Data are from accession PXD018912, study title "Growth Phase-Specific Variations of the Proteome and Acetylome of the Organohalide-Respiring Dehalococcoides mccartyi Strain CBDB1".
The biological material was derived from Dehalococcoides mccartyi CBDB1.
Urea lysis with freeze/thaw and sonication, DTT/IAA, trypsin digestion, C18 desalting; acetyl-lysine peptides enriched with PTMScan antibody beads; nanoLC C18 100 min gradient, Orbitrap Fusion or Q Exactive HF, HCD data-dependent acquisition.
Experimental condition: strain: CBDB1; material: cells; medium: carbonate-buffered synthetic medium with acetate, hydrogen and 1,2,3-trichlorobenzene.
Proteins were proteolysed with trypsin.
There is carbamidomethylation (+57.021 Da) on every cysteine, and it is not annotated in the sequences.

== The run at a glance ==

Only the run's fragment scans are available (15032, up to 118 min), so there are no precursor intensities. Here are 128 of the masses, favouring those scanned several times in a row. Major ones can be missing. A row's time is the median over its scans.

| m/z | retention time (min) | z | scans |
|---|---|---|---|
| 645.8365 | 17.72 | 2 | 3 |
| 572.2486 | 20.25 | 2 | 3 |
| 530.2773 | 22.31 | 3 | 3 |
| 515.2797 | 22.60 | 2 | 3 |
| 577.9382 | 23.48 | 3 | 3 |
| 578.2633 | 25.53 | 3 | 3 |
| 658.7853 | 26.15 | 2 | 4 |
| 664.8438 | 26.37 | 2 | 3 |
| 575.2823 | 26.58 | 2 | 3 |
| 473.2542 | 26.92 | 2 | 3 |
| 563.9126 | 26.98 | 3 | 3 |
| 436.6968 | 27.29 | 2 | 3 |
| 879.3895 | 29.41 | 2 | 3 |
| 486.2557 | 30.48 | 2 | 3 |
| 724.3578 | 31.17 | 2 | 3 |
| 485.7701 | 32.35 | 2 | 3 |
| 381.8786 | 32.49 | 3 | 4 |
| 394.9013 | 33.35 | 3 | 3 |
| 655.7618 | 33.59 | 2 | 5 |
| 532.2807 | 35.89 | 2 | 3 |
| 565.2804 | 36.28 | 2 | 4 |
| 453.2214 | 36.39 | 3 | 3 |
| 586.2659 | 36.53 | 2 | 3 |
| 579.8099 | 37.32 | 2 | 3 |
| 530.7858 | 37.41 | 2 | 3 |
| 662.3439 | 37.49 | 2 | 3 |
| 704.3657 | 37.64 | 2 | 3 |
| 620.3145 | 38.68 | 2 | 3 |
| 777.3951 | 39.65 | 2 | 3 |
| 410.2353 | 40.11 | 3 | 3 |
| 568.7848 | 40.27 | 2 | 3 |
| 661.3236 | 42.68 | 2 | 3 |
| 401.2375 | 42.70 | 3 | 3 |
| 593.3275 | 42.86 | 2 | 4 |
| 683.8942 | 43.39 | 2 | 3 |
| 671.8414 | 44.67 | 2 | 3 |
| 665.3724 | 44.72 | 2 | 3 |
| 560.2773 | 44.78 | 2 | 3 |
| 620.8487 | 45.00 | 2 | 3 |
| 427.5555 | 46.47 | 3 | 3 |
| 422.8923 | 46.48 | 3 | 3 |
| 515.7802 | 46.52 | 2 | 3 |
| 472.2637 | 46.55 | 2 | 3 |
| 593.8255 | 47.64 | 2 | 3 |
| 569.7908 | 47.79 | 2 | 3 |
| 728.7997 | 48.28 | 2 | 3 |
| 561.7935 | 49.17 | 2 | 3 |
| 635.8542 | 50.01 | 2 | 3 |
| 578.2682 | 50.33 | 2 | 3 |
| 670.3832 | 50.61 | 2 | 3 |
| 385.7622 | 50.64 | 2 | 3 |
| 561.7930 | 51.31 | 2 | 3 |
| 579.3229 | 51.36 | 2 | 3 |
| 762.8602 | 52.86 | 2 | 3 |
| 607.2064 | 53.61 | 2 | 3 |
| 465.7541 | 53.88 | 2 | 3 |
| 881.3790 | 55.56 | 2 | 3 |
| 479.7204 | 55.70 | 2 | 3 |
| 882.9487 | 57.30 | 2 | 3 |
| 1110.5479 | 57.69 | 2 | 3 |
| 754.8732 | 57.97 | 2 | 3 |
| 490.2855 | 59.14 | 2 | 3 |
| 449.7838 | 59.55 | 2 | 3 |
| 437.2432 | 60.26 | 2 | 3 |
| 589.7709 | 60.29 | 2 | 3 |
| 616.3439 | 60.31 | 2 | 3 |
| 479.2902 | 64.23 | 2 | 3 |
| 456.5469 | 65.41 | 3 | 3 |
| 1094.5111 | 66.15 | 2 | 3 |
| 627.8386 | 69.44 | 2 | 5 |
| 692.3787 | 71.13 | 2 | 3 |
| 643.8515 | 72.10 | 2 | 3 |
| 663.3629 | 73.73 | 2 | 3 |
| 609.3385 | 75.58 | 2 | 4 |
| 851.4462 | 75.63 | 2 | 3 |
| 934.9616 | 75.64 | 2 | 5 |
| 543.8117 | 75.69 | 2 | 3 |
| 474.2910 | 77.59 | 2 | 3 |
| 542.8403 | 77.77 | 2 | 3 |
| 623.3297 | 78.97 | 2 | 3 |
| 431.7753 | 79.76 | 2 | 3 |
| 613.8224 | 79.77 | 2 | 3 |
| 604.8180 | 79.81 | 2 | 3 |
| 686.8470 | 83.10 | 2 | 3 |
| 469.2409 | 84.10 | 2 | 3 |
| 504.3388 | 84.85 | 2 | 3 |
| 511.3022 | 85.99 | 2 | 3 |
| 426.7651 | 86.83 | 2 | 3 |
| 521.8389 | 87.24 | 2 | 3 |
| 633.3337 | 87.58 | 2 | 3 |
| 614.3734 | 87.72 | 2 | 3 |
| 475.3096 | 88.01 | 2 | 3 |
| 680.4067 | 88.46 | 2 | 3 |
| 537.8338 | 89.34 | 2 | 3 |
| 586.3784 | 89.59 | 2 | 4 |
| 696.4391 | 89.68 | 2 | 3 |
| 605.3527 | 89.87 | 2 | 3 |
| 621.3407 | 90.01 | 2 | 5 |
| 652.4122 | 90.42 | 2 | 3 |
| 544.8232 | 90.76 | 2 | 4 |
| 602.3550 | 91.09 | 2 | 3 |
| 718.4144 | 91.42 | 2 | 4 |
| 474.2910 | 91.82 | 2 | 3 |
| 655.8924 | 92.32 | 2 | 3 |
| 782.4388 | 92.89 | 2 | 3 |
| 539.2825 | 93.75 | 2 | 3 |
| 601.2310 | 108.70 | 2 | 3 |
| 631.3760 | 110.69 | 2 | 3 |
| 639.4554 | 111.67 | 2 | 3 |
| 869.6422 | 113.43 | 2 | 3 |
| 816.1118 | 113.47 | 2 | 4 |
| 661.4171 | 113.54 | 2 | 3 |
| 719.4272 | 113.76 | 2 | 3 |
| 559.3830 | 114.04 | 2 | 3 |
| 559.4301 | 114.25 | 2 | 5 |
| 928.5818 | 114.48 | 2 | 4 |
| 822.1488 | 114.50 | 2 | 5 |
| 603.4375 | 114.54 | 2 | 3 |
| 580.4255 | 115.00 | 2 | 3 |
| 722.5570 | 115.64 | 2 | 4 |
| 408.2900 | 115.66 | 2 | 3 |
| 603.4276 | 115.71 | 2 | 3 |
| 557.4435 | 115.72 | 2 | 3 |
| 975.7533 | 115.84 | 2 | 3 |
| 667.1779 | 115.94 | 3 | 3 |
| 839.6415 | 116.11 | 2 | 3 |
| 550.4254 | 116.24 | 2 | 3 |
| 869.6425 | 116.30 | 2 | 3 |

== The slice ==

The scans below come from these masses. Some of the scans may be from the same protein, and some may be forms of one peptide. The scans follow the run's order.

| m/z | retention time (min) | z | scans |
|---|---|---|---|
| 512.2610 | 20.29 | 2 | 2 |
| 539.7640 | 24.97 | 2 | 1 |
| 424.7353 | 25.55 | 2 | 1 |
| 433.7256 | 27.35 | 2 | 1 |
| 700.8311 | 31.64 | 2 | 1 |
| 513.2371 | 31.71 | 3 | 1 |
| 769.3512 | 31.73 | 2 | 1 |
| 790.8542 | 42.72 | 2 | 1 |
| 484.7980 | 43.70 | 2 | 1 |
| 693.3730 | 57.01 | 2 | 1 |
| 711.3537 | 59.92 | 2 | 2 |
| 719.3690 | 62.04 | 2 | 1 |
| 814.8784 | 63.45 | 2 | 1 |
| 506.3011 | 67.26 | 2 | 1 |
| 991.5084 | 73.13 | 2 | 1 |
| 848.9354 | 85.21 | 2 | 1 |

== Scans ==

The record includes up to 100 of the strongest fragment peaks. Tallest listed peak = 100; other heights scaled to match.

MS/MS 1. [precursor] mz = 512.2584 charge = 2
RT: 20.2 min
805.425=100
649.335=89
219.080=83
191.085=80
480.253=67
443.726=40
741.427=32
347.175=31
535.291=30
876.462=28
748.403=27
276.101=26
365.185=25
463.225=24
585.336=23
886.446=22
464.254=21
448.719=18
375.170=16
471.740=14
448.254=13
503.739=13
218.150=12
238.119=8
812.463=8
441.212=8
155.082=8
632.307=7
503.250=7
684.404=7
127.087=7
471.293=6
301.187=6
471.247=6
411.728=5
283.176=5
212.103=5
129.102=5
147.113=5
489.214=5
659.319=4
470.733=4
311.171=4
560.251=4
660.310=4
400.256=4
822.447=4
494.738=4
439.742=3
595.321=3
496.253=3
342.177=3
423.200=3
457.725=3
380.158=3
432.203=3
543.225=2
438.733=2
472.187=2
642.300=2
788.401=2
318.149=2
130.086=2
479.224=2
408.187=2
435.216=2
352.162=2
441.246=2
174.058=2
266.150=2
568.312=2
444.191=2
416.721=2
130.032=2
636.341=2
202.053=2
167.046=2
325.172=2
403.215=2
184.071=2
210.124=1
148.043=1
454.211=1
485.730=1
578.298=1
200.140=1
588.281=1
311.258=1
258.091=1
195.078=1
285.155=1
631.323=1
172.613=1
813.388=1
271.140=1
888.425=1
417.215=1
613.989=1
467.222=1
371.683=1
Interpretation: unknown
Several fragments fit a peptide of similar m/z: M[Oxidation]AGVNAVM[Oxidation]AK, charge 2, m/z 512.25; its peaks: 147.11 is y1, 218.15 is y2, 219.08 is b2, 276.10 is b3, 365.19 is y3, 375.17 is b4, 464.25 is y4, 489.21 is b5, 535.29 is y5, 560.25 is b6, 649.34 is y6, 659.32 is b7, 748.40 is y7, 805.43 is y8, 876.46 is y9

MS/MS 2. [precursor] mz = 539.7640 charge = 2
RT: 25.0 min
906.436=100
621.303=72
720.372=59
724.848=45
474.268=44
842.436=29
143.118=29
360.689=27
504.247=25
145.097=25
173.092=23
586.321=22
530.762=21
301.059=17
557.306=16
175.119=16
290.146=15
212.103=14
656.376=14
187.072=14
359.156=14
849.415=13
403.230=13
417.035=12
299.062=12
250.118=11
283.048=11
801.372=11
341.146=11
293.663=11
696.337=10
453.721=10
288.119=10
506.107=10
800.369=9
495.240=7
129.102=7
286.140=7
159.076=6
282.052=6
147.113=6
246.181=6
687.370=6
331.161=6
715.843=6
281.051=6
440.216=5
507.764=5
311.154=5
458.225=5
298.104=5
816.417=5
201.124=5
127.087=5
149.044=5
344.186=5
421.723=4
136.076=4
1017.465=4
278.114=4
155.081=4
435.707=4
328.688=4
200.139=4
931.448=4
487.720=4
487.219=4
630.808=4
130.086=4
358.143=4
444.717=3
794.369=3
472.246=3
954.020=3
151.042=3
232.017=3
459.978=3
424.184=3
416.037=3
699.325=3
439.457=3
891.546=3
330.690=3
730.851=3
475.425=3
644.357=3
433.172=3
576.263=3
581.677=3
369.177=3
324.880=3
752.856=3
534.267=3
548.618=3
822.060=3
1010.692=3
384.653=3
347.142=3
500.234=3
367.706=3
Interpretation: ATGEVM[Oxidation]AIDR
Conf.: almost certain
Assignments: 175.12 is y1, 290.15 is y2, 403.23 is y3, 474.27 is y4, 621.30 is y5, 311.15 is y5^2, 720.37 is y6, 360.69 is y6^2, 849.42 is y7, 906.44 is y8, 453.72 is y8^2, 504.25 is y9^2, 173.09 is b2, 359.16 is b4, 458.23 is b5, 557.31 is y5-CH4SO, 656.38 is y6-CH4SO, 328.69 is y6-CH4SO^2, 842.44 is y8-CH4SO, 421.72 is y8-CH4SO^2, 444.72 is y8-H2O^2, 472.25 is y9-CH4SO^2, 495.24 is y9-H2O^2, 155.08 is b2-H2O, 212.10 is b3-H2O, 341.15 is b4-H2O, 440.22 is b5-H2O, 145.10 is a2, 331.16 is a4, 507.76 is parent-CH4SO^2, 530.76 is parent-H2O^2, 159.08 is internal-TG, 187.07 is internal-GE, 286.14 is internal-GEV, 288.12 is internal-TGE, 433.17 is internal-GEVM[Oxidation]

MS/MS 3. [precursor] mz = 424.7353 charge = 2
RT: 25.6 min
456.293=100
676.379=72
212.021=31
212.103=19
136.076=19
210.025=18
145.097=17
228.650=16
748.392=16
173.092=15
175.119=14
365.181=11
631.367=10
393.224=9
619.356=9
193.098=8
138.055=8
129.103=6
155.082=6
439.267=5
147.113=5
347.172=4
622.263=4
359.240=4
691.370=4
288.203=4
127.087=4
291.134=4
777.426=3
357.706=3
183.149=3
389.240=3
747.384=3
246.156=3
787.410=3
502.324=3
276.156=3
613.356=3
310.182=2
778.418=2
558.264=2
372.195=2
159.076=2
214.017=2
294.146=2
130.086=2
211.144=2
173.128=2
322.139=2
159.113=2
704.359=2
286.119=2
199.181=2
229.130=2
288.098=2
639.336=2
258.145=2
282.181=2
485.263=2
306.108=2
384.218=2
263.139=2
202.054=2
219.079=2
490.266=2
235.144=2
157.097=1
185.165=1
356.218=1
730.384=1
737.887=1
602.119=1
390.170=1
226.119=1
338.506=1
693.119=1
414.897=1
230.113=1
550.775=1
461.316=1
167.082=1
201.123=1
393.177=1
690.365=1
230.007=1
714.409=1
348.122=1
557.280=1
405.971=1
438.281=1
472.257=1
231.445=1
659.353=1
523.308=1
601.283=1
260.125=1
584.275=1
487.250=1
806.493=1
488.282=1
Interpretation: ATGYPIAR
Conf.: almost certain
Assignments: 175.12 is y1, 246.16 is y2, 359.24 is y3, 456.29 is y4, 228.65 is y4^2, 619.36 is y5, 310.18 is y5^2, 676.38 is y6, 777.43 is y7, 173.09 is b2, 230.11 is b3, 393.18 is b4, 229.13 is y2-NH3, 438.28 is y4-H2O, 439.27 is y4-NH3, 659.35 is y6-NH3, 155.08 is b2-H2O, 212.10 is b3-H2O, 145.10 is a2, 365.18 is a4, 159.08 is internal-TG, 183.15 is internal-PI-CO, 211.14 is internal-PI, 282.18 is internal-PIA, 322.14 is internal-TGY, 136.08 is imm. Y

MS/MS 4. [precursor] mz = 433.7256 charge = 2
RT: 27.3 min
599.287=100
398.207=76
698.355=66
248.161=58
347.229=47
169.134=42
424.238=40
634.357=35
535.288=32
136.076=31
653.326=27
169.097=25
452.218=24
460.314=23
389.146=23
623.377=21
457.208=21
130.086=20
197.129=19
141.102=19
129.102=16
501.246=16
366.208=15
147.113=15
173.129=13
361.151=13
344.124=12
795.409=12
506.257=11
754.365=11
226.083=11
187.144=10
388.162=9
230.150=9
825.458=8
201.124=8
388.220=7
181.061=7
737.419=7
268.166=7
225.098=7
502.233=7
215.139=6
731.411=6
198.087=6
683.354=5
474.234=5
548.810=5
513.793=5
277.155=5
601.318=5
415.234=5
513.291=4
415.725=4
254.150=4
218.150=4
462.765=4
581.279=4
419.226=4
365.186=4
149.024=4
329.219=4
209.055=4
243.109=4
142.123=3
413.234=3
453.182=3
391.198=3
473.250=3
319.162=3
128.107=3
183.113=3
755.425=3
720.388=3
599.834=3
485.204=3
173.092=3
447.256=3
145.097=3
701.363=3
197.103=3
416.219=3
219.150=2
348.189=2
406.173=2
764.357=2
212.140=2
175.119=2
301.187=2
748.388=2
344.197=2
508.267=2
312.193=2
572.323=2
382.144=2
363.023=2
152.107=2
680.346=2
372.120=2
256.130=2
Interpretation: APVFSM[Oxidation]AK
Conf.: almost certain
Assignments: 147.11 is y1, 218.15 is y2, 365.19 is y3, 452.22 is y4, 599.29 is y5, 698.36 is y6, 795.41 is y7, 398.21 is y7^2, 169.10 is b2, 268.17 is b3, 415.23 is b4, 129.10 is y1-H2O, 130.09 is y1-NH3, 201.12 is y2-NH3, 301.19 is y3-CH4SO, 388.22 is y4-CH4SO, 535.29 is y5-CH4SO, 581.28 is y5-H2O, 634.36 is y6-CH4SO, 680.35 is y6-H2O, 731.41 is y7-CH4SO, 366.21 is y7-CH4SO^2, 141.10 is a2, 344.20 is internal-PVF, 382.14 is internal-FSM[Oxidation], 453.18 is internal-FSM[Oxidation]A
Apparently also in the isolation window: QNYLVTK, charge 2, m/z 433.24; its peaks: 243.11 is b2, 248.16 is y2, 347.23 is y3, 406.17 is b3, 460.31 is y4, 623.38 is y5, 737.42 is y6

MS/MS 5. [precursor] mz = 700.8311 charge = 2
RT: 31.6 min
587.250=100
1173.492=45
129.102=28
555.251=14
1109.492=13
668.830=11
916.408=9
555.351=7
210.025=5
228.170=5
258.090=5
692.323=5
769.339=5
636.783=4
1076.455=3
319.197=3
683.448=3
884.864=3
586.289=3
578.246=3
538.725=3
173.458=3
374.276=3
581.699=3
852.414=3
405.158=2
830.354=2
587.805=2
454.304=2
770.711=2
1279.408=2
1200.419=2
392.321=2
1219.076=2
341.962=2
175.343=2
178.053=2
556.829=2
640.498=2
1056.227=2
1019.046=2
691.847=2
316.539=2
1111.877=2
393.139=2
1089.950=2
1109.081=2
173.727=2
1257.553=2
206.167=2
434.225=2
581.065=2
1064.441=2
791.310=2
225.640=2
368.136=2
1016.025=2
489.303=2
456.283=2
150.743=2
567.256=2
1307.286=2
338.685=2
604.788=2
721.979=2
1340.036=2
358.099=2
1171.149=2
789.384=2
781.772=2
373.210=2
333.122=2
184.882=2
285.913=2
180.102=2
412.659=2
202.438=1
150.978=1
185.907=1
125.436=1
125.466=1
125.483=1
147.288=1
Interpretation: KVPCFTSM[Oxidation]DTAK
Conf.: almost certain
Assignments: 319.20 is y3, 434.23 is y4, 769.34 is y7, 916.41 is y8, 538.73 is y9^2, 1173.49 is y10, 587.25 is y10^2, 636.78 is y11^2, 228.17 is b2, 129.10 is y1-H2O, 852.41 is y8-CH4SO, 1109.49 is y10-CH4SO, 555.25 is y10-CH4SO^2, 578.25 is y10-H2O^2, 604.79 is y11-CH4SO^2, 668.83 is parent-CH4SO^2, 692.32 is parent-NH3^2, 258.09 is internal-PC, 405.16 is internal-PCF

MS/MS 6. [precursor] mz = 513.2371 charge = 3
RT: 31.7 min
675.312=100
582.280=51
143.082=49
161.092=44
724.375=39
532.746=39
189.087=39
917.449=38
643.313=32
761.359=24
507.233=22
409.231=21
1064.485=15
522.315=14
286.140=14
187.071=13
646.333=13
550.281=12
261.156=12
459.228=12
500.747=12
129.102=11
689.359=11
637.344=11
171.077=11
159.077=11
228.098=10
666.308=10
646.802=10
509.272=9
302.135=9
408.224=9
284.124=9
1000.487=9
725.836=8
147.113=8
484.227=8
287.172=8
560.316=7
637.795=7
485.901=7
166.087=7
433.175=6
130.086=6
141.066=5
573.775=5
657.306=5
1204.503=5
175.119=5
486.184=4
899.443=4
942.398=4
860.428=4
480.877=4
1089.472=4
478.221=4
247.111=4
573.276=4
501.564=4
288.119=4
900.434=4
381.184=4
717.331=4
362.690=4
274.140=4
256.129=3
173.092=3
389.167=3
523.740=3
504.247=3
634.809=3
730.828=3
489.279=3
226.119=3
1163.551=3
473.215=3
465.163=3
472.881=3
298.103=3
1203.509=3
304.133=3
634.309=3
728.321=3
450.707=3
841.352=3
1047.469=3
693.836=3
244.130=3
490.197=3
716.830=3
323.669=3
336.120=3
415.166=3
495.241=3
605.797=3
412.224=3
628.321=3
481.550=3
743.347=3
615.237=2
Interpretation: STGEVM[Oxidation]GVDHTFNK
Conf.: almost certain
Assignments: 147.11 is y1, 261.16 is y2, 408.22 is y3, 509.27 is y4, 646.33 is y5, 323.67 is y5^2, 761.36 is y6, 381.18 is y6^2, 860.43 is y7, 917.45 is y8, 459.23 is y8^2, 1064.49 is y9, 532.75 is y9^2, 1163.55 is y10, 582.28 is y10^2, 646.80 is y11^2, 675.31 is y12^2, 725.84 is y13^2, 484.23 is y13^3, 189.09 is b2, 129.10 is y1-H2O, 130.09 is y1-NH3, 244.13 is y2-NH3, 628.32 is y5-H2O, 743.35 is y6-H2O, 899.44 is y8-H2O, 1000.49 is y9-CH4SO, 500.75 is y9-CH4SO^2, 523.74 is y9-H2O^2, 550.28 is y10-CH4SO^2, 573.28 is y10-H2O^2, 637.80 is y11-H2O^2, 643.31 is y12-CH4SO^2, 666.31 is y12-H2O^2, 693.84 is y13-CH4SO^2, 716.83 is y13-H2O^2, 171.08 is b2-H2O, 228.10 is b3-H2O, 161.09 is a2, 507.23 is parent-H2O^3, 141.07 is internal-TG-H2O, 159.08 is internal-TG, 187.07 is internal-GE, 247.11 is internal-VM[Oxidation], 286.14 is internal-GEV, 288.12 is internal-TGE, 304.13 is internal-VM[Oxidation]G, 433.18 is internal-GEVM[Oxidation], 573.78 is y10-H2O^2 iso1, 717.33 is y13-H2O^2 iso1

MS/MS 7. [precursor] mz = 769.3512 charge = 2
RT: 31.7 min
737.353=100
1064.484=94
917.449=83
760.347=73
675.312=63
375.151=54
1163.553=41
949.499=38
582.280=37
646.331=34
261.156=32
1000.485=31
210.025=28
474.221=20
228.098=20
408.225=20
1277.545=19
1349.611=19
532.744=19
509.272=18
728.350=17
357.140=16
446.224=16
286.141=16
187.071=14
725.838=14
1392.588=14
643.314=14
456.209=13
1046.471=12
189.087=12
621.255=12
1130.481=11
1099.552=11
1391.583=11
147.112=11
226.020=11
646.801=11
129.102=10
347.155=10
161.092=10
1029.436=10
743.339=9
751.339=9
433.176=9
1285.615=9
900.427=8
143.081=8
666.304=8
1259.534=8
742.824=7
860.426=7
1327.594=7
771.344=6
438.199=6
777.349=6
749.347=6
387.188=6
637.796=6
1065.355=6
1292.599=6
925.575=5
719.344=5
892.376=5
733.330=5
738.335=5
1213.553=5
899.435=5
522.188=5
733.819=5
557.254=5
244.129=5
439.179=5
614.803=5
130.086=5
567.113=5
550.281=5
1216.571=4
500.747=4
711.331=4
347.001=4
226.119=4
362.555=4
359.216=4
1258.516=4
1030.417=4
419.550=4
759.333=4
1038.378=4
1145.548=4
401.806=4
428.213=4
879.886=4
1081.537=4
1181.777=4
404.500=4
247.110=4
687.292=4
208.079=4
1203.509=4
The same neutral mass as scan 6, in a different charge state and at about the same time. Recurring here: that scan's y8, y9, y9^2, y10, y10^2, y11^2, y12^2 and y13^2.
Interpretation: STGEVM[Oxidation]GVDHTFNK
Conf.: almost certain
Assignments: 147.11 is y1, 261.16 is y2, 408.23 is y3, 509.27 is y4, 646.33 is y5, 860.43 is y7, 917.45 is y8, 1064.48 is y9, 532.74 is y9^2, 1163.55 is y10, 582.28 is y10^2, 1292.60 is y11, 646.80 is y11^2, 1349.61 is y12, 675.31 is y12^2, 725.84 is y13^2, 189.09 is b2, 375.15 is b4, 474.22 is b5, 621.26 is b6, 777.35 is b8, 892.38 is b9, 1029.44 is b10, 1130.48 is b11, 1277.55 is b12, 1391.58 is b13, 129.10 is y1-H2O, 130.09 is y1-NH3, 244.13 is y2-NH3, 899.44 is y8-H2O, 900.43 is y8-NH3, 1000.49 is y9-CH4SO, 1046.47 is y9-H2O, 500.75 is y9-CH4SO^2, 1099.55 is y10-CH4SO, 1145.55 is y10-H2O, 550.28 is y10-CH4SO^2, 614.80 is y11-CH4SO^2, 637.80 is y11-H2O^2, 1285.62 is y12-CH4SO, 643.31 is y12-CH4SO^2, 666.30 is y12-H2O^2, 228.10 is b3-H2O, 357.14 is b4-H2O, 456.21 is b5-H2O, 557.25 is b6-CH4SO, 759.33 is b8-H2O, 1213.55 is b12-CH4SO, 1259.53 is b12-H2O, 1327.59 is b13-CH4SO, 687.29 is b13-H2O^2, 161.09 is a2, 347.16 is a4, 446.22 is a5, 749.35 is a8, 737.35 is parent-CH4SO^2, 760.35 is parent-H2O^2, 187.07 is internal-GE, 247.11 is internal-VM[Oxidation], 286.14 is internal-GEV, 387.19 is internal-TGEV, 433.18 is internal-GEVM[Oxidation], 1392.59 is b13 iso1

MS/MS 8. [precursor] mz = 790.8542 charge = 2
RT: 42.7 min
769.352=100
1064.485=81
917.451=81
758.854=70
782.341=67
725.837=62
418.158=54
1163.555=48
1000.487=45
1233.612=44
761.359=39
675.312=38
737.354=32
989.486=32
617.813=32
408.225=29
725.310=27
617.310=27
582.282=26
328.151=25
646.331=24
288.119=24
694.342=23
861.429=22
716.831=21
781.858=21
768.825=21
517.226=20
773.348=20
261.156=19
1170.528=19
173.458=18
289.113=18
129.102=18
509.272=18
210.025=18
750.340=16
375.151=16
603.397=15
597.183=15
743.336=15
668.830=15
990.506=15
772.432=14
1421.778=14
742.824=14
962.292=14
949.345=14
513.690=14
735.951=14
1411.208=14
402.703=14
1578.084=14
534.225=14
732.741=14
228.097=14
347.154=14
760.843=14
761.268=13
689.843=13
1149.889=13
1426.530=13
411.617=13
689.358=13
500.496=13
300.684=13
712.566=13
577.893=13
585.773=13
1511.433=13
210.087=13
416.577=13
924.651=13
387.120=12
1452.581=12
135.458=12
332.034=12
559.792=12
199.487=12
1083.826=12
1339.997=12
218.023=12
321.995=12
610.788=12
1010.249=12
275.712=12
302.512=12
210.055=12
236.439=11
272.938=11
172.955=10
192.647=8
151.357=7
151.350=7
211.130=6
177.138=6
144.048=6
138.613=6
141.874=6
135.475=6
Relative to scan 6, this peptide measures about 43.00 Da heavier. Shared peaks include that scan's y5, y6, y8, y9, y10, y10^2, y12^2 and y13^2.
Interpretation: [Carbamyl]-STGEVM[Oxidation]GVDHTFNK
Conf.: highly likely
Assignments: 261.16 is y2, 408.23 is y3, 509.27 is y4, 646.33 is y5, 761.36 is y6, 917.45 is y8, 1064.49 is y9, 1163.56 is y10, 582.28 is y10^2, 675.31 is y12^2, 725.84 is y13^2, 289.11 is b3, 418.16 is b4, 517.23 is b5, 129.10 is y1-H2O, 1000.49 is y9-CH4SO, 716.83 is y13-H2O^2, 758.85 is parent-CH4SO^2, 781.86 is parent-H2O^2, 782.34 is parent-NH3^2, 288.12 is internal-TGE

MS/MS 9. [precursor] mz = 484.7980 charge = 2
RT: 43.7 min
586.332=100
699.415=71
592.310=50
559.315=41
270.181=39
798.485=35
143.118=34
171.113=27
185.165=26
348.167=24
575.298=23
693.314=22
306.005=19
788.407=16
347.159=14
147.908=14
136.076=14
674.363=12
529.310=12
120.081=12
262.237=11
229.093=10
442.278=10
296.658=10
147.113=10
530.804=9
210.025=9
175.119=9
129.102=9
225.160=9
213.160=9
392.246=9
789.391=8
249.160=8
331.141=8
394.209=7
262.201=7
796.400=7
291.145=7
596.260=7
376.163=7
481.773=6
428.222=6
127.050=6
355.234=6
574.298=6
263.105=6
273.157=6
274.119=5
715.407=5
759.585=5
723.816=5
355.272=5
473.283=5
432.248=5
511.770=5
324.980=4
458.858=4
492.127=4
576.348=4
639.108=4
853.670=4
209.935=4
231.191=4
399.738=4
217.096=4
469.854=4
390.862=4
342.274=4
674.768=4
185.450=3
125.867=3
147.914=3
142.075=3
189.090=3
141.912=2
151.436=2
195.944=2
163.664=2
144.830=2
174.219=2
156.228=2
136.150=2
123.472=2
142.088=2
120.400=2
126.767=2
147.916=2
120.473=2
Interpretation: AVVIGSGPIR
Conf.: almost certain
Assignments: 175.12 is y1, 442.28 is y4, 529.31 is y5, 586.33 is y6, 699.42 is y7, 798.49 is y8, 171.11 is b2, 270.18 is b3, 143.12 is a2

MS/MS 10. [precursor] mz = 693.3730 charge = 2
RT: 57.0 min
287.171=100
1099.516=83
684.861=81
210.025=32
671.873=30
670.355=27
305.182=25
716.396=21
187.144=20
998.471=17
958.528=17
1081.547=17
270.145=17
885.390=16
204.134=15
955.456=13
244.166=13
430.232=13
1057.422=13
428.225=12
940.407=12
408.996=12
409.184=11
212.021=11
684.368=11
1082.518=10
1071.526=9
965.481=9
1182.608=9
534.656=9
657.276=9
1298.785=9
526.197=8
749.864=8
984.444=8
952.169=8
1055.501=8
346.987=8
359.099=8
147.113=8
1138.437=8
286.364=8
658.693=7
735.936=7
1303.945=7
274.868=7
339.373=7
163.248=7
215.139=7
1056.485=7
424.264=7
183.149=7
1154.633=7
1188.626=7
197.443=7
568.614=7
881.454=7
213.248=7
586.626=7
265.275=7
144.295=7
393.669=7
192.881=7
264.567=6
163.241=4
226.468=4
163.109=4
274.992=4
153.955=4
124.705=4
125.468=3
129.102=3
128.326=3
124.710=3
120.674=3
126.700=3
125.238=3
Interpretation: [Carbamyl]-RLDEIPNTVTGK
Conf.: more likely than not
Assignments: 147.11 is y1, 204.13 is y2, 305.18 is y3, 716.40 is y7, 958.53 is y9, 428.23 is b3, 670.36 is b5, 881.45 is b7, 1081.55 is b9, 1182.61 is b10, 129.10 is y1-H2O, 287.17 is y3-H2O, 965.48 is b8-NH3, 684.37 is parent-H2O^2, 684.86 is parent-NH3^2

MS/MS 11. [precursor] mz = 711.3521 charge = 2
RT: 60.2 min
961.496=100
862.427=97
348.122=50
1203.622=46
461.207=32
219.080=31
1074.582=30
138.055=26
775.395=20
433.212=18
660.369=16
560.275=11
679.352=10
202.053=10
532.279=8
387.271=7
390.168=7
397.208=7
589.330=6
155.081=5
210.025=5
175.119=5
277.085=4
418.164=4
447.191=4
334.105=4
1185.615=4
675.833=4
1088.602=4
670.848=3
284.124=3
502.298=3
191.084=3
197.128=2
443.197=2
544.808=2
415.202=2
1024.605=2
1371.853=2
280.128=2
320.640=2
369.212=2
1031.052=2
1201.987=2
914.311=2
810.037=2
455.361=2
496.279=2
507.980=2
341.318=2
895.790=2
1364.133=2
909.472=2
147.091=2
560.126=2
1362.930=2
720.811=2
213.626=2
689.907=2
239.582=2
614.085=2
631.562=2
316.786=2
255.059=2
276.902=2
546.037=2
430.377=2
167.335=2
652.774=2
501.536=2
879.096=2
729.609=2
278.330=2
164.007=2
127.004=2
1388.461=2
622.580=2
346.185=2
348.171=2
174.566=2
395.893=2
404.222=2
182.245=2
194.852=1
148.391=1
Interpretation: AM[Oxidation]EIVSDASDLVR
Conf.: almost certain
Assignments: 175.12 is y1, 387.27 is y3, 502.30 is y4, 589.33 is y5, 660.37 is y6, 775.40 is y7, 862.43 is y8, 961.50 is y9, 1074.58 is y10, 1203.62 is y11, 675.83 is y12^2, 219.08 is b2, 348.12 is b3, 461.21 is b4, 560.28 is b5, 1185.62 is y11-H2O, 155.08 is b2-CH4SO, 284.12 is b3-CH4SO, 397.21 is b4-CH4SO, 443.20 is b4-H2O, 496.28 is b5-CH4SO, 191.08 is a2, 433.21 is a4, 532.28 is a5, 679.35 is parent-CH4SO^2, 277.09 is internal-M[Oxidation]E, 390.17 is internal-M[Oxidation]EI

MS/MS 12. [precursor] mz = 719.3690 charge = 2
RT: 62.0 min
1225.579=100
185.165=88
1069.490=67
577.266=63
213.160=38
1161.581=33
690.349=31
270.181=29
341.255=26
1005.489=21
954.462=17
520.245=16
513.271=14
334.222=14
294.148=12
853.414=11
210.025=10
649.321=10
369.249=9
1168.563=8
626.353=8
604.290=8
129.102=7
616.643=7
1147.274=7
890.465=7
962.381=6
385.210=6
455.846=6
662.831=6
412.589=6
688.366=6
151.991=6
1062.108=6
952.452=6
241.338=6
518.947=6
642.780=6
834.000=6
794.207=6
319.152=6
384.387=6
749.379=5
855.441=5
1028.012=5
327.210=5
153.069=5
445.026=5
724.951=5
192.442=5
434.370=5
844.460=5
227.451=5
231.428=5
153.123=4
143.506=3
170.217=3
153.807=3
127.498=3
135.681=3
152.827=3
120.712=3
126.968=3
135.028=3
Interpretation: LVGVDTYLGPEM[Oxidation]K
Conf.: almost certain
Assignments: 294.15 is y2, 520.25 is y4, 577.27 is y5, 690.35 is y6, 853.41 is y7, 954.46 is y8, 1069.49 is y9, 1168.56 is y10, 1225.58 is y11, 662.83 is y12^2, 213.16 is b2, 270.18 is b3, 369.25 is b4, 129.10 is y1-H2O, 513.27 is y5-CH4SO, 626.35 is y6-CH4SO, 890.47 is y8-CH4SO, 1005.49 is y9-CH4SO, 1161.58 is y11-CH4SO, 604.29 is y11-H2O^2, 185.17 is a2, 341.26 is a4

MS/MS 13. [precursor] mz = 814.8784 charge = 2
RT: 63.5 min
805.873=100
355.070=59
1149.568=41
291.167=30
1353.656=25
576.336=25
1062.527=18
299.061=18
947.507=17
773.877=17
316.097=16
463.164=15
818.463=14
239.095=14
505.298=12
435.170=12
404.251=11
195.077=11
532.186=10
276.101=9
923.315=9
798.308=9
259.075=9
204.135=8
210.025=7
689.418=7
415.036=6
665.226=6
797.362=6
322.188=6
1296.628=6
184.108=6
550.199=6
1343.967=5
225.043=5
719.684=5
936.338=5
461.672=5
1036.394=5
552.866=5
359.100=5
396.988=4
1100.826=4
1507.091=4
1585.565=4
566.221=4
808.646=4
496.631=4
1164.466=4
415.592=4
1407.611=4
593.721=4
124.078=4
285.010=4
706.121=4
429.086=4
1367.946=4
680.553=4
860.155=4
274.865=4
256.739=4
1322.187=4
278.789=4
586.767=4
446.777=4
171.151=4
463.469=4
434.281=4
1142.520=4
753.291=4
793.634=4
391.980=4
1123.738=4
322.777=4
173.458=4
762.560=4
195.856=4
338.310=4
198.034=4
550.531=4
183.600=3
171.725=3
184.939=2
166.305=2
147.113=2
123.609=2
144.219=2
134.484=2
Interpretation: QM[Oxidation]GFSDEEIATLSGK
Conf.: almost certain
Assignments: 147.11 is y1, 204.14 is y2, 291.17 is y3, 404.25 is y4, 505.30 is y5, 576.34 is y6, 689.42 is y7, 818.46 is y8, 947.51 is y9, 1062.53 is y10, 1149.57 is y11, 1296.63 is y12, 1353.66 is y13, 276.10 is b2, 259.08 is b2-NH3, 316.10 is b3-NH3, 463.16 is b4-NH3, 550.20 is b5-NH3, 665.23 is b6-NH3, 923.32 is b8-NH3, 1036.39 is b9-NH3, 1407.61 is b13-H2O, 805.87 is parent-H2O^2

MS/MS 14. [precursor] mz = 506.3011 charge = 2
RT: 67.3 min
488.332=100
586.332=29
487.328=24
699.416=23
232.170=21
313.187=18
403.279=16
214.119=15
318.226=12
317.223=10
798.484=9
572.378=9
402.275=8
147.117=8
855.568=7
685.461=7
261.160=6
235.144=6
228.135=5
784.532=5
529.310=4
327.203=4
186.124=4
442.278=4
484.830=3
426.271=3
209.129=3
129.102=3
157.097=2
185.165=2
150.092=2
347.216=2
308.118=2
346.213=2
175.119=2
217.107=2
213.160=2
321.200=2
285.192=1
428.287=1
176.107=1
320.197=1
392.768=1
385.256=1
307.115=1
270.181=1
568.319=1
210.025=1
Compared with scan 9, this peptide measures about 43.01 Da heavier. Shared peaks include that scan's y1, y4, y5, y6, y7 and y8. Moved by the same mass: scan 9's b2 to 214.12, b3 to 313.19.
Interpretation: [Carbamyl]-AVVIGSGPIR
Conf.: highly likely
Assignments: 175.12 is y1, 385.26 is y3, 442.28 is y4, 529.31 is y5, 586.33 is y6, 699.42 is y7, 798.48 is y8, 214.12 is b2, 313.19 is b3, 426.27 is b4, 568.32 is y6-H2O, 186.12 is a2, 285.19 is a3, 270.18 is internal-VIG

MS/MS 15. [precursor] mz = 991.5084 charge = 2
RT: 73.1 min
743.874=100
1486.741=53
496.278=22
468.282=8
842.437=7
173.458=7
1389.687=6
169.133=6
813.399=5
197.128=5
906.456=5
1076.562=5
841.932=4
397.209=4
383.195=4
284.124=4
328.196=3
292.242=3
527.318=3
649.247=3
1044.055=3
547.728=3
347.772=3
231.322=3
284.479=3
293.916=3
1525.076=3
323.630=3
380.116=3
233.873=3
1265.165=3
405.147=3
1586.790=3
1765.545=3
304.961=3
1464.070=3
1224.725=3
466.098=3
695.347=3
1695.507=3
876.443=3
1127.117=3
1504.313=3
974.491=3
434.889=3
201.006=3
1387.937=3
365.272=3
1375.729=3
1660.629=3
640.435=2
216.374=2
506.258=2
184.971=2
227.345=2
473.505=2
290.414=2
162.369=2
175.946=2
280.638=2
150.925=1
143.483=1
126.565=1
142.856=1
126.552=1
Interpretation: IGEPVPPSETVTTAEDALR
Conf.: highly likely
Assignments: 876.44 is y8, 1076.56 is y10, 1389.69 is y13, 695.35 is y13^2, 1486.74 is y14, 743.87 is y14^2, 841.93 is y16^2, 397.21 is b4, 496.28 is b5, 906.46 is b9, 468.28 is a5, 169.13 is internal-PV-CO, 197.13 is internal-PV, 284.12 is internal-GEP, 383.20 is internal-GEPV, 842.44 is y16^2 iso1

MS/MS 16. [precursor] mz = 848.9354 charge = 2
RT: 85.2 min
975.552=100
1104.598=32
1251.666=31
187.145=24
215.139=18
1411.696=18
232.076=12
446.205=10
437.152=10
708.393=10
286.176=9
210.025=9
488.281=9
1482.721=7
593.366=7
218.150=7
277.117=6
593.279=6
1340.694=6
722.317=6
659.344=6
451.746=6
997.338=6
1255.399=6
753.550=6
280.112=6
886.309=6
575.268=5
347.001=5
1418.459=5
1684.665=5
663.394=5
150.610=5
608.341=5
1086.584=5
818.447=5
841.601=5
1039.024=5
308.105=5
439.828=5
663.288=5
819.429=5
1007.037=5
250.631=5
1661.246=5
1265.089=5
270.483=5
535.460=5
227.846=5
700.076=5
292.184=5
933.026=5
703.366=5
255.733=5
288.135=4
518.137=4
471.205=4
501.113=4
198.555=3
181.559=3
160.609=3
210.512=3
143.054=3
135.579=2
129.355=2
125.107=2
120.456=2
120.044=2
Interpretation: TLACFEPAVDYIVAK
Conf.: almost certain
Assignments: 218.15 is y2, 593.37 is y5, 708.39 is y6, 975.55 is y9, 488.28 is y9^2, 1104.60 is y10, 1251.67 is y11, 1411.70 is y12, 1482.72 is y13, 215.14 is b2, 286.18 is b3, 446.21 is b4, 593.28 is b5, 722.32 is b6, 1086.58 is y10-H2O, 575.27 is b5-H2O, 187.15 is a2, 232.08 is internal-AC, 277.12 is internal-FE, 280.11 is internal-CF-CO, 308.11 is internal-CF, 437.15 is internal-CFE, 659.34 is internal-PAVDYI

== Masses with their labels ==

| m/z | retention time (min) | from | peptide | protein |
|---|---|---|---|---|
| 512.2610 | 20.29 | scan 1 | unknown | - |
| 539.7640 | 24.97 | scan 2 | ATGEVM[Oxidation]AIDR | carB |
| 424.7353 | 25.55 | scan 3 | ATGYPIAR | carB |
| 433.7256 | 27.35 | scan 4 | APVFSM[Oxidation]AK | carB |
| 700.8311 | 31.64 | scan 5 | KVPCFTSM[Oxidation]DTAK | carB |
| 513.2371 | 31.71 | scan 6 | STGEVM[Oxidation]GVDHTFNK | carB |
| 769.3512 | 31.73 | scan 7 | STGEVM[Oxidation]GVDHTFNK | carB |
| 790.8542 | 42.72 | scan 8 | [Carbamyl]-STGEVM[Oxidation]GVDHTFNK | carB |
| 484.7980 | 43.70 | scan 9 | AVVIGSGPIR | carB |
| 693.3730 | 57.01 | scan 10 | [Carbamyl]-RLDEIPNTVTGK (uncertain) | carB, if the peptide is right |
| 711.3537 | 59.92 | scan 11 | AM[Oxidation]EIVSDASDLVR | carB |
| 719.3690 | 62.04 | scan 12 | LVGVDTYLGPEM[Oxidation]K | carB |
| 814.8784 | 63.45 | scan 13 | QM[Oxidation]GFSDEEIATLSGK | carB |
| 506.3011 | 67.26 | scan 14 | [Carbamyl]-AVVIGSGPIR | carB |
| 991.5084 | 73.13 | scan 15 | IGEPVPPSETVTTAEDALR | carB |
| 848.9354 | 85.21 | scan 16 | TLACFEPAVDYIVAK | carB |

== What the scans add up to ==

- Scans 2, 3, 4, 5, 6, 7, 8, 9, 11, 12, 13, 14, 15 and 16: 11 peptides of Carbamoyl phosphate synthase large chain (carB, A0A916KMT1). These scans cover residues 146-164, 320-327, 349-363, 385-394, 494-508, 561-570, 728-740, 903-937 and 1050-1061 of its 1089 residues. Scan 10 may belong here too.